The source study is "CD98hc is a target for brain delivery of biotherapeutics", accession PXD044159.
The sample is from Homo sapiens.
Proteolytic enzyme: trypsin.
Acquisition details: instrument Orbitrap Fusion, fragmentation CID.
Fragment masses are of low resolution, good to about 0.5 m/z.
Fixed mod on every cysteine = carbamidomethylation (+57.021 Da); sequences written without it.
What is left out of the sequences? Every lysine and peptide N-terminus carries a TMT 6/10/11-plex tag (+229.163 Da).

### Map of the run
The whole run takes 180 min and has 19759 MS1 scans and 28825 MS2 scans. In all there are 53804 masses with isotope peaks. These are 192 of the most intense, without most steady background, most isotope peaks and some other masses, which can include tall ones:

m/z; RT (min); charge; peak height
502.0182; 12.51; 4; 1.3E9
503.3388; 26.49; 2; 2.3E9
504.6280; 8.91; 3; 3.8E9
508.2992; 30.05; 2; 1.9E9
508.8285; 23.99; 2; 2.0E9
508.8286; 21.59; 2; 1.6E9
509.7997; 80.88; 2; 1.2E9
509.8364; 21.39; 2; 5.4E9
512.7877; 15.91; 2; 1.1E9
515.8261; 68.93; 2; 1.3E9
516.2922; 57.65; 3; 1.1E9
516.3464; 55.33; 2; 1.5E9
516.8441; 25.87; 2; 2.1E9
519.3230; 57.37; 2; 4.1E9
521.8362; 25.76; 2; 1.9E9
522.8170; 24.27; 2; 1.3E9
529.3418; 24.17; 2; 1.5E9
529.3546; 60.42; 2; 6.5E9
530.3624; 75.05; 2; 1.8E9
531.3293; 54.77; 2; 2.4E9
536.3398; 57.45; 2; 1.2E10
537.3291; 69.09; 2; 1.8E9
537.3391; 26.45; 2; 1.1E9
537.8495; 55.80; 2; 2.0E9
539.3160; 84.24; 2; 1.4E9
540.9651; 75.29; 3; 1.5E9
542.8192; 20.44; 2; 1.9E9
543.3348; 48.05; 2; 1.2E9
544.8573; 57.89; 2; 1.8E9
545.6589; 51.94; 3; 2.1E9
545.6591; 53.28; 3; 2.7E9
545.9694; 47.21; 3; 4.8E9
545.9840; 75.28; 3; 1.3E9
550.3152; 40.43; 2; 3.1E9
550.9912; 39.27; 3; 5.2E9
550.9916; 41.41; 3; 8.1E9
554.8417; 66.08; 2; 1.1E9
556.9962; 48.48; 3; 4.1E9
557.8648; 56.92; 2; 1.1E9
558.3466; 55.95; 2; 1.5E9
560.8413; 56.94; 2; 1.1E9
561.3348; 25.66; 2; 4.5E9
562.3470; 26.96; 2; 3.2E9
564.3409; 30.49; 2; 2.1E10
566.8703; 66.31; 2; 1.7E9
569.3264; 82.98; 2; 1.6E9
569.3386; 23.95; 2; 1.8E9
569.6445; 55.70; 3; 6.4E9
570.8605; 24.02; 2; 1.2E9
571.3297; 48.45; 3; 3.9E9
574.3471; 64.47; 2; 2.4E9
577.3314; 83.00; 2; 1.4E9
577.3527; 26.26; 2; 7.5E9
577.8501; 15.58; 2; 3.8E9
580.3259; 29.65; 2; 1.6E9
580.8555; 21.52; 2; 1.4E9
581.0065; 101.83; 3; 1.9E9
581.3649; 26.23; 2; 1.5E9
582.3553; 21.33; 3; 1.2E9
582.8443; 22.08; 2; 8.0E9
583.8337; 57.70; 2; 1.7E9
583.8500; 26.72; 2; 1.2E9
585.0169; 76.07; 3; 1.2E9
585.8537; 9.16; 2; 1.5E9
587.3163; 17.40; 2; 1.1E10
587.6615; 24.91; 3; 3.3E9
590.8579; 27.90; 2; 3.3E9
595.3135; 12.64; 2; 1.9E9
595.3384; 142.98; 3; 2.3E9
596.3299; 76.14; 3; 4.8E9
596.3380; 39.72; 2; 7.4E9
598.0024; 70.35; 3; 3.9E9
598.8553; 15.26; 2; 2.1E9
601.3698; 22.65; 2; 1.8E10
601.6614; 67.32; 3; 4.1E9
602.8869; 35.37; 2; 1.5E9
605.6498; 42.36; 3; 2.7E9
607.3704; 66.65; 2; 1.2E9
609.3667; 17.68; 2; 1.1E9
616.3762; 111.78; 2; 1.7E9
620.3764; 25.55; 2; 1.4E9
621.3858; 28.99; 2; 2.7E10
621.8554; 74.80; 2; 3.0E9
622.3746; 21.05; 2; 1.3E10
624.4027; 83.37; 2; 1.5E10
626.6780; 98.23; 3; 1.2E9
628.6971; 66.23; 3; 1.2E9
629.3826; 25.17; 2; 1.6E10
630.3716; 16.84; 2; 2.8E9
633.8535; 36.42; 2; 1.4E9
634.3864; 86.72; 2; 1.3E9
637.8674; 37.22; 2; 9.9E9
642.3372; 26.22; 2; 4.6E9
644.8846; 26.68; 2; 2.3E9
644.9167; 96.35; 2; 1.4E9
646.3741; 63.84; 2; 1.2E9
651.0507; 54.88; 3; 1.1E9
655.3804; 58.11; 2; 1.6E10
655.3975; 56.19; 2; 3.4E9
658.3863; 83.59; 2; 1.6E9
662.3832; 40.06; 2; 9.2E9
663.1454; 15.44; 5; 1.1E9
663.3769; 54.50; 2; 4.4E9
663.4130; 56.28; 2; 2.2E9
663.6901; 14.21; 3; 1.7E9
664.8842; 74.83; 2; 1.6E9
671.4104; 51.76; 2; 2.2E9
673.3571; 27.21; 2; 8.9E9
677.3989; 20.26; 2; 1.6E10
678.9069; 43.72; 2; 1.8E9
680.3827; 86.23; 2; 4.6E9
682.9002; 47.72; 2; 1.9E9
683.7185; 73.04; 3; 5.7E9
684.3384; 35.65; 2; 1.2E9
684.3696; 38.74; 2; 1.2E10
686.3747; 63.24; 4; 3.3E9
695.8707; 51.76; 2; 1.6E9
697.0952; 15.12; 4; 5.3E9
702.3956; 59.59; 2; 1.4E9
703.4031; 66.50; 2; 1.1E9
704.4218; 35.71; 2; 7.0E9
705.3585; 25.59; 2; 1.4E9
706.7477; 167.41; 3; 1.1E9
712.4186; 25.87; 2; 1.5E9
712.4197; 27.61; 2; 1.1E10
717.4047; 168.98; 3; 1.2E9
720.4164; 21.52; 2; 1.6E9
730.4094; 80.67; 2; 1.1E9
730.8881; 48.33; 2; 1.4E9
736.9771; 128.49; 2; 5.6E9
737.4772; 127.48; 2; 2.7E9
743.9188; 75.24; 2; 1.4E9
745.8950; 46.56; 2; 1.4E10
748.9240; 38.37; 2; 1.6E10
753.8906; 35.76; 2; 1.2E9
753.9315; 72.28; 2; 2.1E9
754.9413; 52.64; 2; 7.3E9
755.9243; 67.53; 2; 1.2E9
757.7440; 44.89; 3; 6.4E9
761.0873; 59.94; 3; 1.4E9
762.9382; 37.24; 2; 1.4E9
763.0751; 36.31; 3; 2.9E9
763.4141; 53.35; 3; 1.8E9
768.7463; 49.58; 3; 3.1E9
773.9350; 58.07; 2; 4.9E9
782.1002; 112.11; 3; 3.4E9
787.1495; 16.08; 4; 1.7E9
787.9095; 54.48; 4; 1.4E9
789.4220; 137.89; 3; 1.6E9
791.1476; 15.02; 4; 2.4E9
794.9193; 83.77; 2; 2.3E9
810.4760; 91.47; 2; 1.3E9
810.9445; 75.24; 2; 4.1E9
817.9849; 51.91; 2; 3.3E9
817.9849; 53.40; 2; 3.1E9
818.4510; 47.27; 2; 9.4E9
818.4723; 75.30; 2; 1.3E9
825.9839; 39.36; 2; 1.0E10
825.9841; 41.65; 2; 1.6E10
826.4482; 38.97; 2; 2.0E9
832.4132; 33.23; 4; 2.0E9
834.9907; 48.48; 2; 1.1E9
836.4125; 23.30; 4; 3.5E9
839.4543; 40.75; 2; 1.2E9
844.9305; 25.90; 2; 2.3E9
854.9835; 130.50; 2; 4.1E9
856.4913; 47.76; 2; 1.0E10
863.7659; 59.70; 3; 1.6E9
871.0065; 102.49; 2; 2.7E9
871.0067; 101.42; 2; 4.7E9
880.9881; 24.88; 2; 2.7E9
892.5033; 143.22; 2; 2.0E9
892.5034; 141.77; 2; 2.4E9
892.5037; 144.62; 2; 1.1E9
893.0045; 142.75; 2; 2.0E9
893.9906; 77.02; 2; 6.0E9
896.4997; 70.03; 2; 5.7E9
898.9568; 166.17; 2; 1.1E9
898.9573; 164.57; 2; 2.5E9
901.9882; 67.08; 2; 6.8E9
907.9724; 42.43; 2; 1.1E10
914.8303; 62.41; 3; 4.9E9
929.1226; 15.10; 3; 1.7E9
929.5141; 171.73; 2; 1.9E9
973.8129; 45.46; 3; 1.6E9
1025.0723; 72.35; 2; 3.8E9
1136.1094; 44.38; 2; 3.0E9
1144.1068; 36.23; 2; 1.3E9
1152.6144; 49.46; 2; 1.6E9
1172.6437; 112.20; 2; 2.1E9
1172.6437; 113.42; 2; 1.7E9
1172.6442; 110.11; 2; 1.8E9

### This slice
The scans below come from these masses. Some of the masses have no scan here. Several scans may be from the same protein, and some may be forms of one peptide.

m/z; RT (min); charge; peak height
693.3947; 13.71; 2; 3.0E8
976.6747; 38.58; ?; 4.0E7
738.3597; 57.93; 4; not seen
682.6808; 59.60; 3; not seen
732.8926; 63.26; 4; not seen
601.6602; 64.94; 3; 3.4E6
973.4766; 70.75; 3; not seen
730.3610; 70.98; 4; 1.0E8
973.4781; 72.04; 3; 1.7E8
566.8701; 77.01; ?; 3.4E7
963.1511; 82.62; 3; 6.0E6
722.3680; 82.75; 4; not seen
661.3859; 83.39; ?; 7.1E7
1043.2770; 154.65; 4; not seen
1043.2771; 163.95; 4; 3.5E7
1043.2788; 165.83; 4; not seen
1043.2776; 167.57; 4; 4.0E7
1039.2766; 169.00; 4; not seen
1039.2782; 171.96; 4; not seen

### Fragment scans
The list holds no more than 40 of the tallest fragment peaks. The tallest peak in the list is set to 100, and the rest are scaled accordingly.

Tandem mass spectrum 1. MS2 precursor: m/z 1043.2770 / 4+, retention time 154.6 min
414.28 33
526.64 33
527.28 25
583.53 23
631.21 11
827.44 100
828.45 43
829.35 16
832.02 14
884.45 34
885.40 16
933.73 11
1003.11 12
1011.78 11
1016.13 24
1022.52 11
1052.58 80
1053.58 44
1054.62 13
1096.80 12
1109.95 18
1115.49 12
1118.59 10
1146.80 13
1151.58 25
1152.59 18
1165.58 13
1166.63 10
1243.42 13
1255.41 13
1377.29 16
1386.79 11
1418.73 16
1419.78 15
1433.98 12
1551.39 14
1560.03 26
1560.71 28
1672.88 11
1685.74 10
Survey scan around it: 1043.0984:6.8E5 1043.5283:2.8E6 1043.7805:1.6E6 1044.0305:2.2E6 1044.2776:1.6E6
Peak assignments:
1052.58: y7
526.64: y7^2
1165.58: y8
583.53: y8^2
933.73: y14^2
1243.42: y21^2
631.21: b5
884.45: b8
1151.58: b11
1418.73: b14
1685.74: b17
1255.41: b26^2
1560.03: b31^2
414.28: y5^2 or b7^2
827.44: y5 or b7
885.40: b8 iso1
1053.58: y7 iso1
1152.59: b11 iso1
1166.63: y8 iso1
1419.78: b14 iso1
Top candidate: TGDAGPVGP[Oxidation]PGPP[Oxidation]GPP[Oxidation]GPP[Oxidation]GPPSAGFDFSFLPQPPQEK (0.20); alternatively TGDAGPVGPP[Oxidation]GPP[Oxidation]GPP[Oxidation]GPPGPP[Oxidation]SAGFDFSFLPQPPQEK (0.15); alternatively anything else (0.65)
Localization is not certain.
Protein: Collagen alpha-1(I) chain (COL1A1, P02452), if the peptide is right

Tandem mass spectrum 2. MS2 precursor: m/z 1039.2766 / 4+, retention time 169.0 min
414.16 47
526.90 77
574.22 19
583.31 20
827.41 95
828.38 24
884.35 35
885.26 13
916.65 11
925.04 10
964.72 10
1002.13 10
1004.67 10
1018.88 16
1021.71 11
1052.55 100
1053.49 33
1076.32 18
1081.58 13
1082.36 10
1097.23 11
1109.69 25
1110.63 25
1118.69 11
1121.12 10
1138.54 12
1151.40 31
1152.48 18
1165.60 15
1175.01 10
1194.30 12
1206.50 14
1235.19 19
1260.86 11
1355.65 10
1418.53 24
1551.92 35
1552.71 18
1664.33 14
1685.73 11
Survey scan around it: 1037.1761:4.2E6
Peak assignments:
1052.55: y7
526.90: y7^2
1165.60: y8
583.31: y8^2
1138.54: y19^2
574.22: b4
884.35: b8
1151.40: b11
1418.53: b14
1551.92: b31^2
414.16: y5^2 or b7^2
827.41: y5 or b7
1109.69: b23^2 or y18^2
1664.33: y31^2 or b33^2
885.26: b8 iso1
1053.49: y7 iso1
1152.48: b11 iso1
Top candidate: TGDAGPVGPP[Oxidation]GPP[Oxidation]GPPGPP[Oxidation]GPPSAGFDFSFLPQPPQEK (0.15); alternatively TGDAGPVGPP[Oxidation]GPPGPP[Oxidation]GPP[Oxidation]GPPSAGFDFSFLPQPPQEK (0.10); alternatively TGDAGPVGPP[Oxidation]GP[Oxidation]PGPP[Oxidation]GPPGPPSAGFDFSFLPQPPQEK (0.05); alternatively anything else (0.70)
Localization is not certain.
Protein: Collagen alpha-1(I) chain (COL1A1, P02452), if the peptide is right

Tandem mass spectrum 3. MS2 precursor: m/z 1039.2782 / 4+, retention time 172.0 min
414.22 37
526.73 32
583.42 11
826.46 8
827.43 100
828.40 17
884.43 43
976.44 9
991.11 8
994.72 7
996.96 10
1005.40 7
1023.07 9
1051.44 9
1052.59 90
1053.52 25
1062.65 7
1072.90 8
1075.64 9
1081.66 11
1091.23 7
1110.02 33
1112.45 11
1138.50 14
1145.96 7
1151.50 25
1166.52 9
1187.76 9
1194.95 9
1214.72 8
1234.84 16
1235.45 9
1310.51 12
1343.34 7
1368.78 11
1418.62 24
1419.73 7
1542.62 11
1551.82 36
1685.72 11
Peak assignments:
1052.59: y7
526.73: y7^2
583.42: y8^2
1138.50: y19^2
1234.84: y21^2
1368.78: y24^2
884.43: b8
1151.50: b11
1418.62: b14
1685.72: b17
1110.02: b23^2
1551.82: b31^2
1542.62: b31-H2O^2
414.22: y5^2 or b7^2
827.43: y5 or b7
1053.52: y7 iso1
1419.73: b14 iso1
Top candidate: TGDAGPVGPP[Oxidation]GPP[Oxidation]GPP[Oxidation]GPPGPPSAGFDFSFLPQPPQEK (0.35); alternatively anything else (0.65)
Protein: Collagen alpha-1(I) chain (COL1A1, P02452), if the peptide is right

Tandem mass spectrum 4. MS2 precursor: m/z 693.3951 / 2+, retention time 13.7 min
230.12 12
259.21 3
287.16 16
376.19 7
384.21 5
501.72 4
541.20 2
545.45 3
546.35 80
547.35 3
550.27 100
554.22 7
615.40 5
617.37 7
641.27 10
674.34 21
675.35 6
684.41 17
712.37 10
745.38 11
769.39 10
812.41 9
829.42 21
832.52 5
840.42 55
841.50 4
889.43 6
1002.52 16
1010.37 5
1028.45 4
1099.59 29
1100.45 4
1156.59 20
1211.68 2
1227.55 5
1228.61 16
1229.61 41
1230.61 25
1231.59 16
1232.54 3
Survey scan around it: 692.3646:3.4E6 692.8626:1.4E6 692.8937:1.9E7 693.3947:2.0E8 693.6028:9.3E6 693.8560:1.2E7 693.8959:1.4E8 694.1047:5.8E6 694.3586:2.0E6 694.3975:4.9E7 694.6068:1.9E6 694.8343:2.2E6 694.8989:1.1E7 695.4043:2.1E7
Peak assignments:
376.19: y1
546.35: y3
617.37: y4
674.34: y5
745.38: y6
832.52: y7
889.43: y8
1002.52: y9
501.72: y9^2
1099.59: y10
550.27: y10^2
287.16: b1
384.21: b2
554.22: b4
641.27: b5
712.37: b6
769.39: b7
840.42: b8
1010.37: b10
259.21: a1
812.41: a8
547.35: y3 iso1
675.35: y5 iso1
841.50: b8 iso1
1100.45: y10 iso1
Top candidate: GPP[Oxidation]GSAGAP[Oxidation]GK (0.75); alternatively anything else (0.25)
Protein: Collagen alpha-1(I) chain (COL1A1, P02452), if the peptide is right

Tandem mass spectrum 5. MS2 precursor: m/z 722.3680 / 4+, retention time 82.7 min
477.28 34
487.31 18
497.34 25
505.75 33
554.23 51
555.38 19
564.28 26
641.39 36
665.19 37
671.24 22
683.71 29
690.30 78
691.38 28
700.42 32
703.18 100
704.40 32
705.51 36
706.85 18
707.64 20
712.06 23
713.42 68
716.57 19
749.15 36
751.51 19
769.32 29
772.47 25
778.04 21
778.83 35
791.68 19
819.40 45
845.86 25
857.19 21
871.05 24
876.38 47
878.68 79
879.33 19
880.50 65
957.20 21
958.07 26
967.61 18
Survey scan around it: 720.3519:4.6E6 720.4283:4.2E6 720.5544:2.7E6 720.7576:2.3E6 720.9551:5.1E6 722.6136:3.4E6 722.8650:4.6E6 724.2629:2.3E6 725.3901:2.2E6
Peak assignments:
497.34: y5
554.23: y6
641.39: y7
769.32: y9
477.28: y11^2
505.75: y12^2
880.50: y20^2
819.40: b6
876.38: b7
967.61: b19^2
555.38: y6 iso1
Top candidate: GFSGLQGPPGPPGSPGEQGPSGASGPAGPR (0.90)
Protein: Collagen alpha-1(I) chain (COL1A1, P02452)

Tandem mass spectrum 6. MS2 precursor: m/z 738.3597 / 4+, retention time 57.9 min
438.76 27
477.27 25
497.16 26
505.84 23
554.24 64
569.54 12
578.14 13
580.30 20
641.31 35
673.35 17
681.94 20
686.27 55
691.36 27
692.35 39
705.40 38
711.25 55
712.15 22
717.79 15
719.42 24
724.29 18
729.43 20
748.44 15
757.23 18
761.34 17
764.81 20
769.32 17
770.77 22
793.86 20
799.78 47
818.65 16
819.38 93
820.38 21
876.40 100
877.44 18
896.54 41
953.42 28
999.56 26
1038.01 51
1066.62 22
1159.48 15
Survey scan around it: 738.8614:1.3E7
Peak assignments:
497.16: y5
554.24: y6
641.31: y7
769.32: y9
953.42: y11
477.27: y11^2
505.84: y12^2
719.42: y16^2
896.54: y20^2
1038.01: y23^2
1066.62: y24^2
578.14: b4
691.36: b5
819.38: b6
876.40: b7
1159.48: b10
999.56: b19^2
673.35: b5-H2O
820.38: b6 iso1
877.44: b7 iso1
Top candidate: GFSGLQGP[Oxidation]P[Oxidation]GPP[Oxidation]GSP[Oxidation]GEQGPSGASGPAGPR (0.35); alternatively anything else (0.65)
Protein: Collagen alpha-1(I) chain (COL1A1, P02452), if the peptide is right

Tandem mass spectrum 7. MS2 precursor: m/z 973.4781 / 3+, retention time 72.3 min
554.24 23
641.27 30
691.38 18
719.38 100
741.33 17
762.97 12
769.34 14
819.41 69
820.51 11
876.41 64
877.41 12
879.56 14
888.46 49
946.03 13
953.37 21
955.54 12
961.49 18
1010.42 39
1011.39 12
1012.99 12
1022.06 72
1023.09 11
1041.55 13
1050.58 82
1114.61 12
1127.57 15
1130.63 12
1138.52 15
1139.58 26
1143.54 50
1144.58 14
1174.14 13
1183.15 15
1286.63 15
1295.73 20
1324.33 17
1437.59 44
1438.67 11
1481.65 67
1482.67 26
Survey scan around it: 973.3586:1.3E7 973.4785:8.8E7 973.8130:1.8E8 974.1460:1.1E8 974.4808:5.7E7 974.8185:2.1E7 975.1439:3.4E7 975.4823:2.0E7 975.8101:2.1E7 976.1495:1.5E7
Peak assignments:
554.24: y6
641.27: y7
769.34: y9
953.37: y11
1010.42: y12
1138.52: y13
1437.59: y16
719.38: y16^2
762.97: y17^2
888.46: y20^2
1022.06: y23^2
1050.58: y24^2
1114.61: y25^2
691.38: b5
819.41: b6
876.41: b7
1143.54: b10
1481.65: b14
741.33: b14^2
1139.58: b23^2
1183.15: b24^2
1295.73: b27^2
1324.33: b28^2
879.56: y20-H2O^2
1012.99: y23-H2O^2
1041.55: y24-H2O^2
946.03: b18-H2O^2
1130.63: b23-H2O^2
1174.14: b24-H2O^2
1286.63: b27-H2O^2
820.51: b6 iso1
877.41: b7 iso1
1011.39: y12 iso1
1144.58: b10 iso1
1438.67: y16 iso1
1482.67: b14 iso1
Top candidate: GFSGLQGPP[Oxidation]GPPGSP[Oxidation]GEQGPSGASGPAGPR (0.35); alternatively anything else (0.65)
Protein: Collagen alpha-1(I) chain (COL1A1, P02452), if the peptide is right

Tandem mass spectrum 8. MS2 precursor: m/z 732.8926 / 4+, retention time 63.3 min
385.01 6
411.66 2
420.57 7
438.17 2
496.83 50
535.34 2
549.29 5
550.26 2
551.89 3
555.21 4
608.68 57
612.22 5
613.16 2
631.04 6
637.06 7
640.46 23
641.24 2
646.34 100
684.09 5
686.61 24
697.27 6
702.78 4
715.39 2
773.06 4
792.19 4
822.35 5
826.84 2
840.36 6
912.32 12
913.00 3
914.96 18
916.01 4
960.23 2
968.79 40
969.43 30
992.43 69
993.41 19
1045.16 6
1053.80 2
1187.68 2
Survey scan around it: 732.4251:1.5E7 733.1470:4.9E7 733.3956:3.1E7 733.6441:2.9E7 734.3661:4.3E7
Peak assignments:
555.21: y5
612.22: y6
411.66: y8^2
992.43: y10
496.83: y10^2
640.46: y17^3
840.36: b8
912.32: b16^2
968.79: b17^2
1187.68: b22^2
686.61: y14-H2O^2 or y14-NH3^2
613.16: y6 iso1
993.41: y10 iso1
Top candidate: GPP[Oxidation]GSAGAP[Oxidation]GKDGLNGLP[Oxidation]GPIGPP[Oxidation]GP[Oxidation]R (0.15); alternatively GPP[Oxidation]GSAGAP[Oxidation]GKDGLNGLP[Oxidation]GPIGP[Oxidation]P[Oxidation]GPR (0.15); alternatively anything else (0.70)
Localization is not certain.
Protein: Collagen alpha-1(I) chain (COL1A1, P02452), if the peptide is right

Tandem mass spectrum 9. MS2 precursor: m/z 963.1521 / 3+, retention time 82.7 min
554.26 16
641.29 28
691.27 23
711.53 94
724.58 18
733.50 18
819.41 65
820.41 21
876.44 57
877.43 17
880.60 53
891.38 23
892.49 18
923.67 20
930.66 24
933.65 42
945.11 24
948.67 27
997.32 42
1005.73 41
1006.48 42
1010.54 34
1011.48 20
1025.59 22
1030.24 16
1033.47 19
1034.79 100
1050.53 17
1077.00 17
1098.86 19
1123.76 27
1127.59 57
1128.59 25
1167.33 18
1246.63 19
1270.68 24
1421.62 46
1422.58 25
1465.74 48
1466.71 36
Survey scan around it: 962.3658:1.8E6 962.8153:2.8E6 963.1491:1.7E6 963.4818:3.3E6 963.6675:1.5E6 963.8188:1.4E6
Peak assignments:
554.26: y6
641.29: y7
1010.54: y12
1421.62: y16
711.53: y16^2
880.60: y20^2
1006.48: y23^2
1034.79: y24^2
1098.86: y25^2
691.27: b5
819.41: b6
876.44: b7
1127.59: b10
1465.74: b14
733.50: b14^2
1123.76: b23^2
1167.33: b24^2
1025.59: y24-H2O^2
1050.53: b21-H2O^2
1270.68: b27-H2O^2
820.41: b6 iso1
877.43: b7 iso1
1011.48: y12 iso1
1128.59: b10 iso1
1422.58: y16 iso1
1466.71: b14 iso1
Top candidate: GFSGLQGPPGPPGSPGEQGPSGASGPAGPR picked at isotope +1 (0.90)
Protein: Collagen alpha-1(I) chain (COL1A1, P02452)

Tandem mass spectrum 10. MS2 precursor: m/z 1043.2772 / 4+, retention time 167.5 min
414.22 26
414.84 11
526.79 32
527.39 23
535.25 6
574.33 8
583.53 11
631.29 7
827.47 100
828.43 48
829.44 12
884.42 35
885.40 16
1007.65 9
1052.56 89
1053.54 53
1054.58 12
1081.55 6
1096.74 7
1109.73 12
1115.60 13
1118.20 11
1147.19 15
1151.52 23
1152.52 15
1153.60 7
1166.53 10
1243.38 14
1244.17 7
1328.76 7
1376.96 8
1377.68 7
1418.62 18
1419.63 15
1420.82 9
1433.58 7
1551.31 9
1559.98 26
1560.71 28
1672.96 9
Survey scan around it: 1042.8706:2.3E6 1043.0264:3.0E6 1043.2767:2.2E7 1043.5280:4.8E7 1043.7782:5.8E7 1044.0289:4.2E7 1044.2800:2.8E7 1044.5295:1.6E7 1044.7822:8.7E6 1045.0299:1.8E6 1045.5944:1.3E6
Peak assignments:
827.47: y5
1052.56: y7
526.79: y7^2
583.53: y8^2
1109.73: y18^2
1243.38: y21^2
1376.96: y24^2
574.33: b4
631.29: b5
884.42: b8
1151.52: b11
1418.62: b14
1559.98: b31^2
414.22: y5^2 or b7^2
828.43: y5 iso1
885.40: b8 iso1
1053.54: y7 iso1
1152.52: b11 iso1
1419.63: b14 iso1
Top candidate: TGDAGPVGPP[Oxidation]GPP[Oxidation]GPP[Oxidation]GPP[Oxidation]GPPSAGFDFSFLPQPPQEK (0.30); alternatively anything else (0.70)
Protein: Collagen alpha-1(I) chain (COL1A1, P02452), if the peptide is right

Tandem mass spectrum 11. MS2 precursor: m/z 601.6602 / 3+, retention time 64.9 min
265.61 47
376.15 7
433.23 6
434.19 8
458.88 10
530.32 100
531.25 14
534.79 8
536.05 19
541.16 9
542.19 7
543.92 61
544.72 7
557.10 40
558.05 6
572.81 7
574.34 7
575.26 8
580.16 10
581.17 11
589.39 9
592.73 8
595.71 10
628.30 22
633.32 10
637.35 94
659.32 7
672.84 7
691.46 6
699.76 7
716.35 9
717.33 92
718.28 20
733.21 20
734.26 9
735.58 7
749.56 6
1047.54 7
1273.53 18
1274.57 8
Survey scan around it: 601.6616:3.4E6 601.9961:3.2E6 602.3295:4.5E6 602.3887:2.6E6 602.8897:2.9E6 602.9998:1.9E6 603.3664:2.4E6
Peak assignments:
376.15: y1
433.23: y2
530.32: y3
265.61: y3^2
659.32: y4
716.35: y5
458.88: y7^2
543.92: y9^2
434.19: b2
717.33: b5
572.81: b10^2
1273.53: b11
637.35: b11^2
534.79: y9-H2O^2
628.30: b11-H2O^2
595.71: prec-H2O^3
531.25: y3 iso1
718.28: b5 iso1
1274.57: b11 iso1
Top candidate: GFP[Oxidation]GLP[Oxidation]GP[Oxidation]SGEPGK (0.65); alternatively anything else (0.35)
Protein: Collagen alpha-1(I) chain (COL1A1, P02452) (or a close relative), if the peptide is right

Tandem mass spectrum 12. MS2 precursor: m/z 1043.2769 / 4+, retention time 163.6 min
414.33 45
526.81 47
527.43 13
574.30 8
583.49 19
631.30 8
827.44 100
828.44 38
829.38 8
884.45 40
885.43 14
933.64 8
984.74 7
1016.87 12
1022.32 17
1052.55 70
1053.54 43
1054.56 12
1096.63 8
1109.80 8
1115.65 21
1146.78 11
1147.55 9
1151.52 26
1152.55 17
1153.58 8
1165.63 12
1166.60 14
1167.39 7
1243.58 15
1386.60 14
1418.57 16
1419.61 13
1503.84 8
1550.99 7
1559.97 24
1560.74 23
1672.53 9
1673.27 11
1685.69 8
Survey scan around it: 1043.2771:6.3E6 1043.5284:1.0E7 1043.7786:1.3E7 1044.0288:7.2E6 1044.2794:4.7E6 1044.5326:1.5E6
Peak assignments:
1052.55: y7
526.81: y7^2
1165.63: y8
583.49: y8^2
933.64: y14^2
1109.80: y18^2
1243.58: y21^2
574.30: b4
631.30: b5
884.45: b8
1151.52: b11
1418.57: b14
1685.69: b17
1386.60: b28^2
1559.97: b31^2
1550.99: b31-H2O^2
414.33: y5^2 or b7^2
827.44: y5 or b7
1672.53: y31^2 or b33^2
885.43: b8 iso1
1053.54: y7 iso1
1152.55: b11 iso1
1419.61: b14 iso1
Top candidate: TGDAGPVGPP[Oxidation]GPP[Oxidation]GPP[Oxidation]GPP[Oxidation]GPPSAGFDFSFLPQPPQEK (0.30); alternatively anything else (0.70)
Protein: Collagen alpha-1(I) chain (COL1A1, P02452), if the peptide is right

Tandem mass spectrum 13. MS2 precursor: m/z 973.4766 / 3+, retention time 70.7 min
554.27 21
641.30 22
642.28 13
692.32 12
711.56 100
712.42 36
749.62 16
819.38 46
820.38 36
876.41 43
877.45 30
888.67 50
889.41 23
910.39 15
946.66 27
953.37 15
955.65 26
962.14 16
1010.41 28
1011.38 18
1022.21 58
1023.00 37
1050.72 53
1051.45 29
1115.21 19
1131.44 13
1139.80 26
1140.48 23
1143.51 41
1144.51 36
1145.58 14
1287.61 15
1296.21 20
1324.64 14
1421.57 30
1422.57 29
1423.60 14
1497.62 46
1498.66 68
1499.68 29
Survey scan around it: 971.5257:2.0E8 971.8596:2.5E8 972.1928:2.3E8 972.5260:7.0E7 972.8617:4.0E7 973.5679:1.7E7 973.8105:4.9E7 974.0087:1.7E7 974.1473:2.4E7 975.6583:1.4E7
Peak assignments:
554.27: y6
641.30: y7
953.37: y11
1010.41: y12
1324.64: y15
1421.57: y16
711.56: y16^2
888.67: y20^2
1022.21: y23^2
1050.72: y24^2
819.38: b6
876.41: b7
1143.51: b10
1497.62: b14
1139.80: b23^2
877.45: b7 iso1
1011.38: y12 iso1
1144.51: b10 iso1
1422.57: y16 iso1
Top candidate: GFSGLQGPP[Oxidation]GPP[Oxidation]GSPGEQGPSGASGPAGPR (0.35); alternatively anything else (0.65)
Protein: Collagen alpha-1(I) chain (COL1A1, P02452), if the peptide is right

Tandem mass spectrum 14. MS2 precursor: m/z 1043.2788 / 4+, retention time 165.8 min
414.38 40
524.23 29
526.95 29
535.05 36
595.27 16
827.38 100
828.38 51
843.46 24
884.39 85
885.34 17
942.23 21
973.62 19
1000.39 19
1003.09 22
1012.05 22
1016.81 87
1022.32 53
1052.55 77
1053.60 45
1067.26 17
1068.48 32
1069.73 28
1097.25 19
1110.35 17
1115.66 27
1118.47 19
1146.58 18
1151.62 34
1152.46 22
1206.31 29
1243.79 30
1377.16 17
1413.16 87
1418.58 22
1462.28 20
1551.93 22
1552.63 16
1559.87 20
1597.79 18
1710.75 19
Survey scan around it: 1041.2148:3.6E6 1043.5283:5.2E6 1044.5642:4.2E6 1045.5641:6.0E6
Peak assignments:
1052.55: y7
526.95: y7^2
884.39: b8
1151.62: b11
1418.58: b14
843.46: b17^2
1559.87: b31^2
414.38: y5^2 or b7^2
827.38: y5 or b7
1377.16: y24^2 or b28-H2O^2
885.34: b8 iso1
1053.60: y7 iso1
1152.46: b11 iso1
Top candidate: TGDAGPVGPP[Oxidation]GPP[Oxidation]GPP[Oxidation]GP[Oxidation]PGPPSAGFDFSFLPQPPQEK (0.15); alternatively TGDAGPVGPP[Oxidation]GP[Oxidation]PGPP[Oxidation]GPP[Oxidation]GPPSAGFDFSFLPQPPQEK (0.15); alternatively anything else (0.70)
Localization is not certain.
Protein: Collagen alpha-1(I) chain (COL1A1, P02452), if the peptide is right

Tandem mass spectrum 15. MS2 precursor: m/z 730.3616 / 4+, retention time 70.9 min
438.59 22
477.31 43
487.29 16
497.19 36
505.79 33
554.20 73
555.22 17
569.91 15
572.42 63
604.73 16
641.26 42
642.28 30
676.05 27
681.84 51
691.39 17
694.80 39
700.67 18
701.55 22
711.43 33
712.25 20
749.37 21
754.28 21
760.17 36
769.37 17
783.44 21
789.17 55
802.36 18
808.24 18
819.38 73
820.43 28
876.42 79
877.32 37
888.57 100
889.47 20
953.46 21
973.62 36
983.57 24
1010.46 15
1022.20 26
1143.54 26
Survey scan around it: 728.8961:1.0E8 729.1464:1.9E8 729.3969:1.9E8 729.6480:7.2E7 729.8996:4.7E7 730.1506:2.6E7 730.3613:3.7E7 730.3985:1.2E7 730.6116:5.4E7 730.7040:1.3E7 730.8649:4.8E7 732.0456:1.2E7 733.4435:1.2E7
Against scan 5, the neutral mass is about 31.97 Da heavier. The peaks in common include that scan's b6, b7, y5, y6, y7, y9, y11^2 and y12^2. Shifted by that mass, divided by the ion's charge: scan 5's b19^2 to 983.57.
Peak assignments:
497.19: y5
554.20: y6
641.26: y7
769.37: y9
953.46: y11
477.31: y11^2
1010.46: y12
505.79: y12^2
569.91: y13^2
711.43: y16^2
783.44: y18^2
888.57: y20^2
973.62: y22^2
1022.20: y23^2
691.39: b5
819.38: b6
876.42: b7
487.29: b8^2
1143.54: b10
749.37: b14^2
983.57: b19^2
802.36: b6-NH3
555.22: y6 iso1
820.43: b6 iso1
877.32: b7 iso1
Top candidate: GFSGLQGPP[Oxidation]GPP[Oxidation]GSPGEQGPSGASGPAGPR (0.65); alternatively anything else (0.35)
Protein: Collagen alpha-1(I) chain (COL1A1, P02452), if the peptide is right

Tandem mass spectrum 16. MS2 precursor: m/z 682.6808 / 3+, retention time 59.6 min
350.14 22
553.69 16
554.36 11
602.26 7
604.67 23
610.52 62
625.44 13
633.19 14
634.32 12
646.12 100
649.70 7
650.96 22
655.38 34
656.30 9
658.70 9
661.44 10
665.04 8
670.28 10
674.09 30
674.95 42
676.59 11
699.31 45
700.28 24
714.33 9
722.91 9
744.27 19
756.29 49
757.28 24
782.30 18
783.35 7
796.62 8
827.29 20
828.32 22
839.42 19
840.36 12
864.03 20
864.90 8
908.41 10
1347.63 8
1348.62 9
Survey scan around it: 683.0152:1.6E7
Peak assignments:
602.26: y6
699.31: y7
350.14: y7^2
756.29: y8
827.29: y9
604.67: y13^2
782.30: b6
839.42: b7
553.69: b10^2
610.52: b11^2
646.12: b12^2
1347.63: b13
674.09: b13^2
722.91: b14^2
633.19: y14^2 or b5-H2O
714.33: b14-H2O^2 or b14-NH3^2
908.41: a8 or b18^2
676.59: prec-H2O^3
700.28: y7 iso1
757.28: y8 iso1
783.35: b6 iso1
840.36: b7 iso1
Top candidate: GPP[Oxidation]GPMGPP[Oxidation]GLAGPPGESGR (0.35); alternatively anything else (0.65)
Protein: Collagen alpha-1(I) chain (COL1A1, P02452), if the peptide is right

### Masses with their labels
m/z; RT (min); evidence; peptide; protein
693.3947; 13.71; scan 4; GPP[Oxidation]GSAGAP[Oxidation]GK (uncertain); COL1A1, if the peptide is right
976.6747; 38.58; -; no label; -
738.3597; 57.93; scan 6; GFSGLQGP[Oxidation]P[Oxidation]GPP[Oxidation]GSP[Oxidation]GEQGPSGASGPAGPR (only a guess); COL1A1, if the peptide is right
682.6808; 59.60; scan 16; GPP[Oxidation]GPMGPP[Oxidation]GLAGPPGESGR (only a guess); COL1A1, if the peptide is right
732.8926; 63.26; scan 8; GPP[Oxidation]GSAGAP[Oxidation]GKDGLNGLP[Oxidation]GPIGPP[Oxidation]GP[Oxidation]R (only a guess); COL1A1, if the peptide is right
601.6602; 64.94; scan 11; GFP[Oxidation]GLP[Oxidation]GP[Oxidation]SGEPGK (uncertain); COL1A1 (or a close relative), if the peptide is right
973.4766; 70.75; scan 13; GFSGLQGPP[Oxidation]GPP[Oxidation]GSPGEQGPSGASGPAGPR (only a guess); COL1A1, if the peptide is right
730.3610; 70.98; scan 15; GFSGLQGPP[Oxidation]GPP[Oxidation]GSPGEQGPSGASGPAGPR (uncertain); COL1A1, if the peptide is right
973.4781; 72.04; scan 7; GFSGLQGPP[Oxidation]GPPGSP[Oxidation]GEQGPSGASGPAGPR (only a guess); COL1A1, if the peptide is right
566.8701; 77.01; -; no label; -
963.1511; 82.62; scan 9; GFSGLQGPPGPPGSPGEQGPSGASGPAGPR picked at isotope +1; COL1A1
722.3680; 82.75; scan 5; GFSGLQGPPGPPGSPGEQGPSGASGPAGPR; COL1A1
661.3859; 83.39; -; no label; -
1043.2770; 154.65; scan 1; TGDAGPVGP[Oxidation]PGPP[Oxidation]GPP[Oxidation]GPP[Oxidation]GPPSAGFDFSFLPQPPQEK (only a guess); COL1A1, if the peptide is right
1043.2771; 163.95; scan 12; TGDAGPVGPP[Oxidation]GPP[Oxidation]GPP[Oxidation]GPP[Oxidation]GPPSAGFDFSFLPQPPQEK (only a guess); COL1A1, if the peptide is right
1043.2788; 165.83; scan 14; TGDAGPVGPP[Oxidation]GPP[Oxidation]GPP[Oxidation]GP[Oxidation]PGPPSAGFDFSFLPQPPQEK (only a guess); COL1A1, if the peptide is right
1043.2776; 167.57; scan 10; TGDAGPVGPP[Oxidation]GPP[Oxidation]GPP[Oxidation]GPP[Oxidation]GPPSAGFDFSFLPQPPQEK (only a guess); COL1A1, if the peptide is right
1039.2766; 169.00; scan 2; TGDAGPVGPP[Oxidation]GPP[Oxidation]GPPGPP[Oxidation]GPPSAGFDFSFLPQPPQEK (only a guess); COL1A1, if the peptide is right
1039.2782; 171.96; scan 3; TGDAGPVGPP[Oxidation]GPP[Oxidation]GPP[Oxidation]GPPGPPSAGFDFSFLPQPPQEK (only a guess); COL1A1, if the peptide is right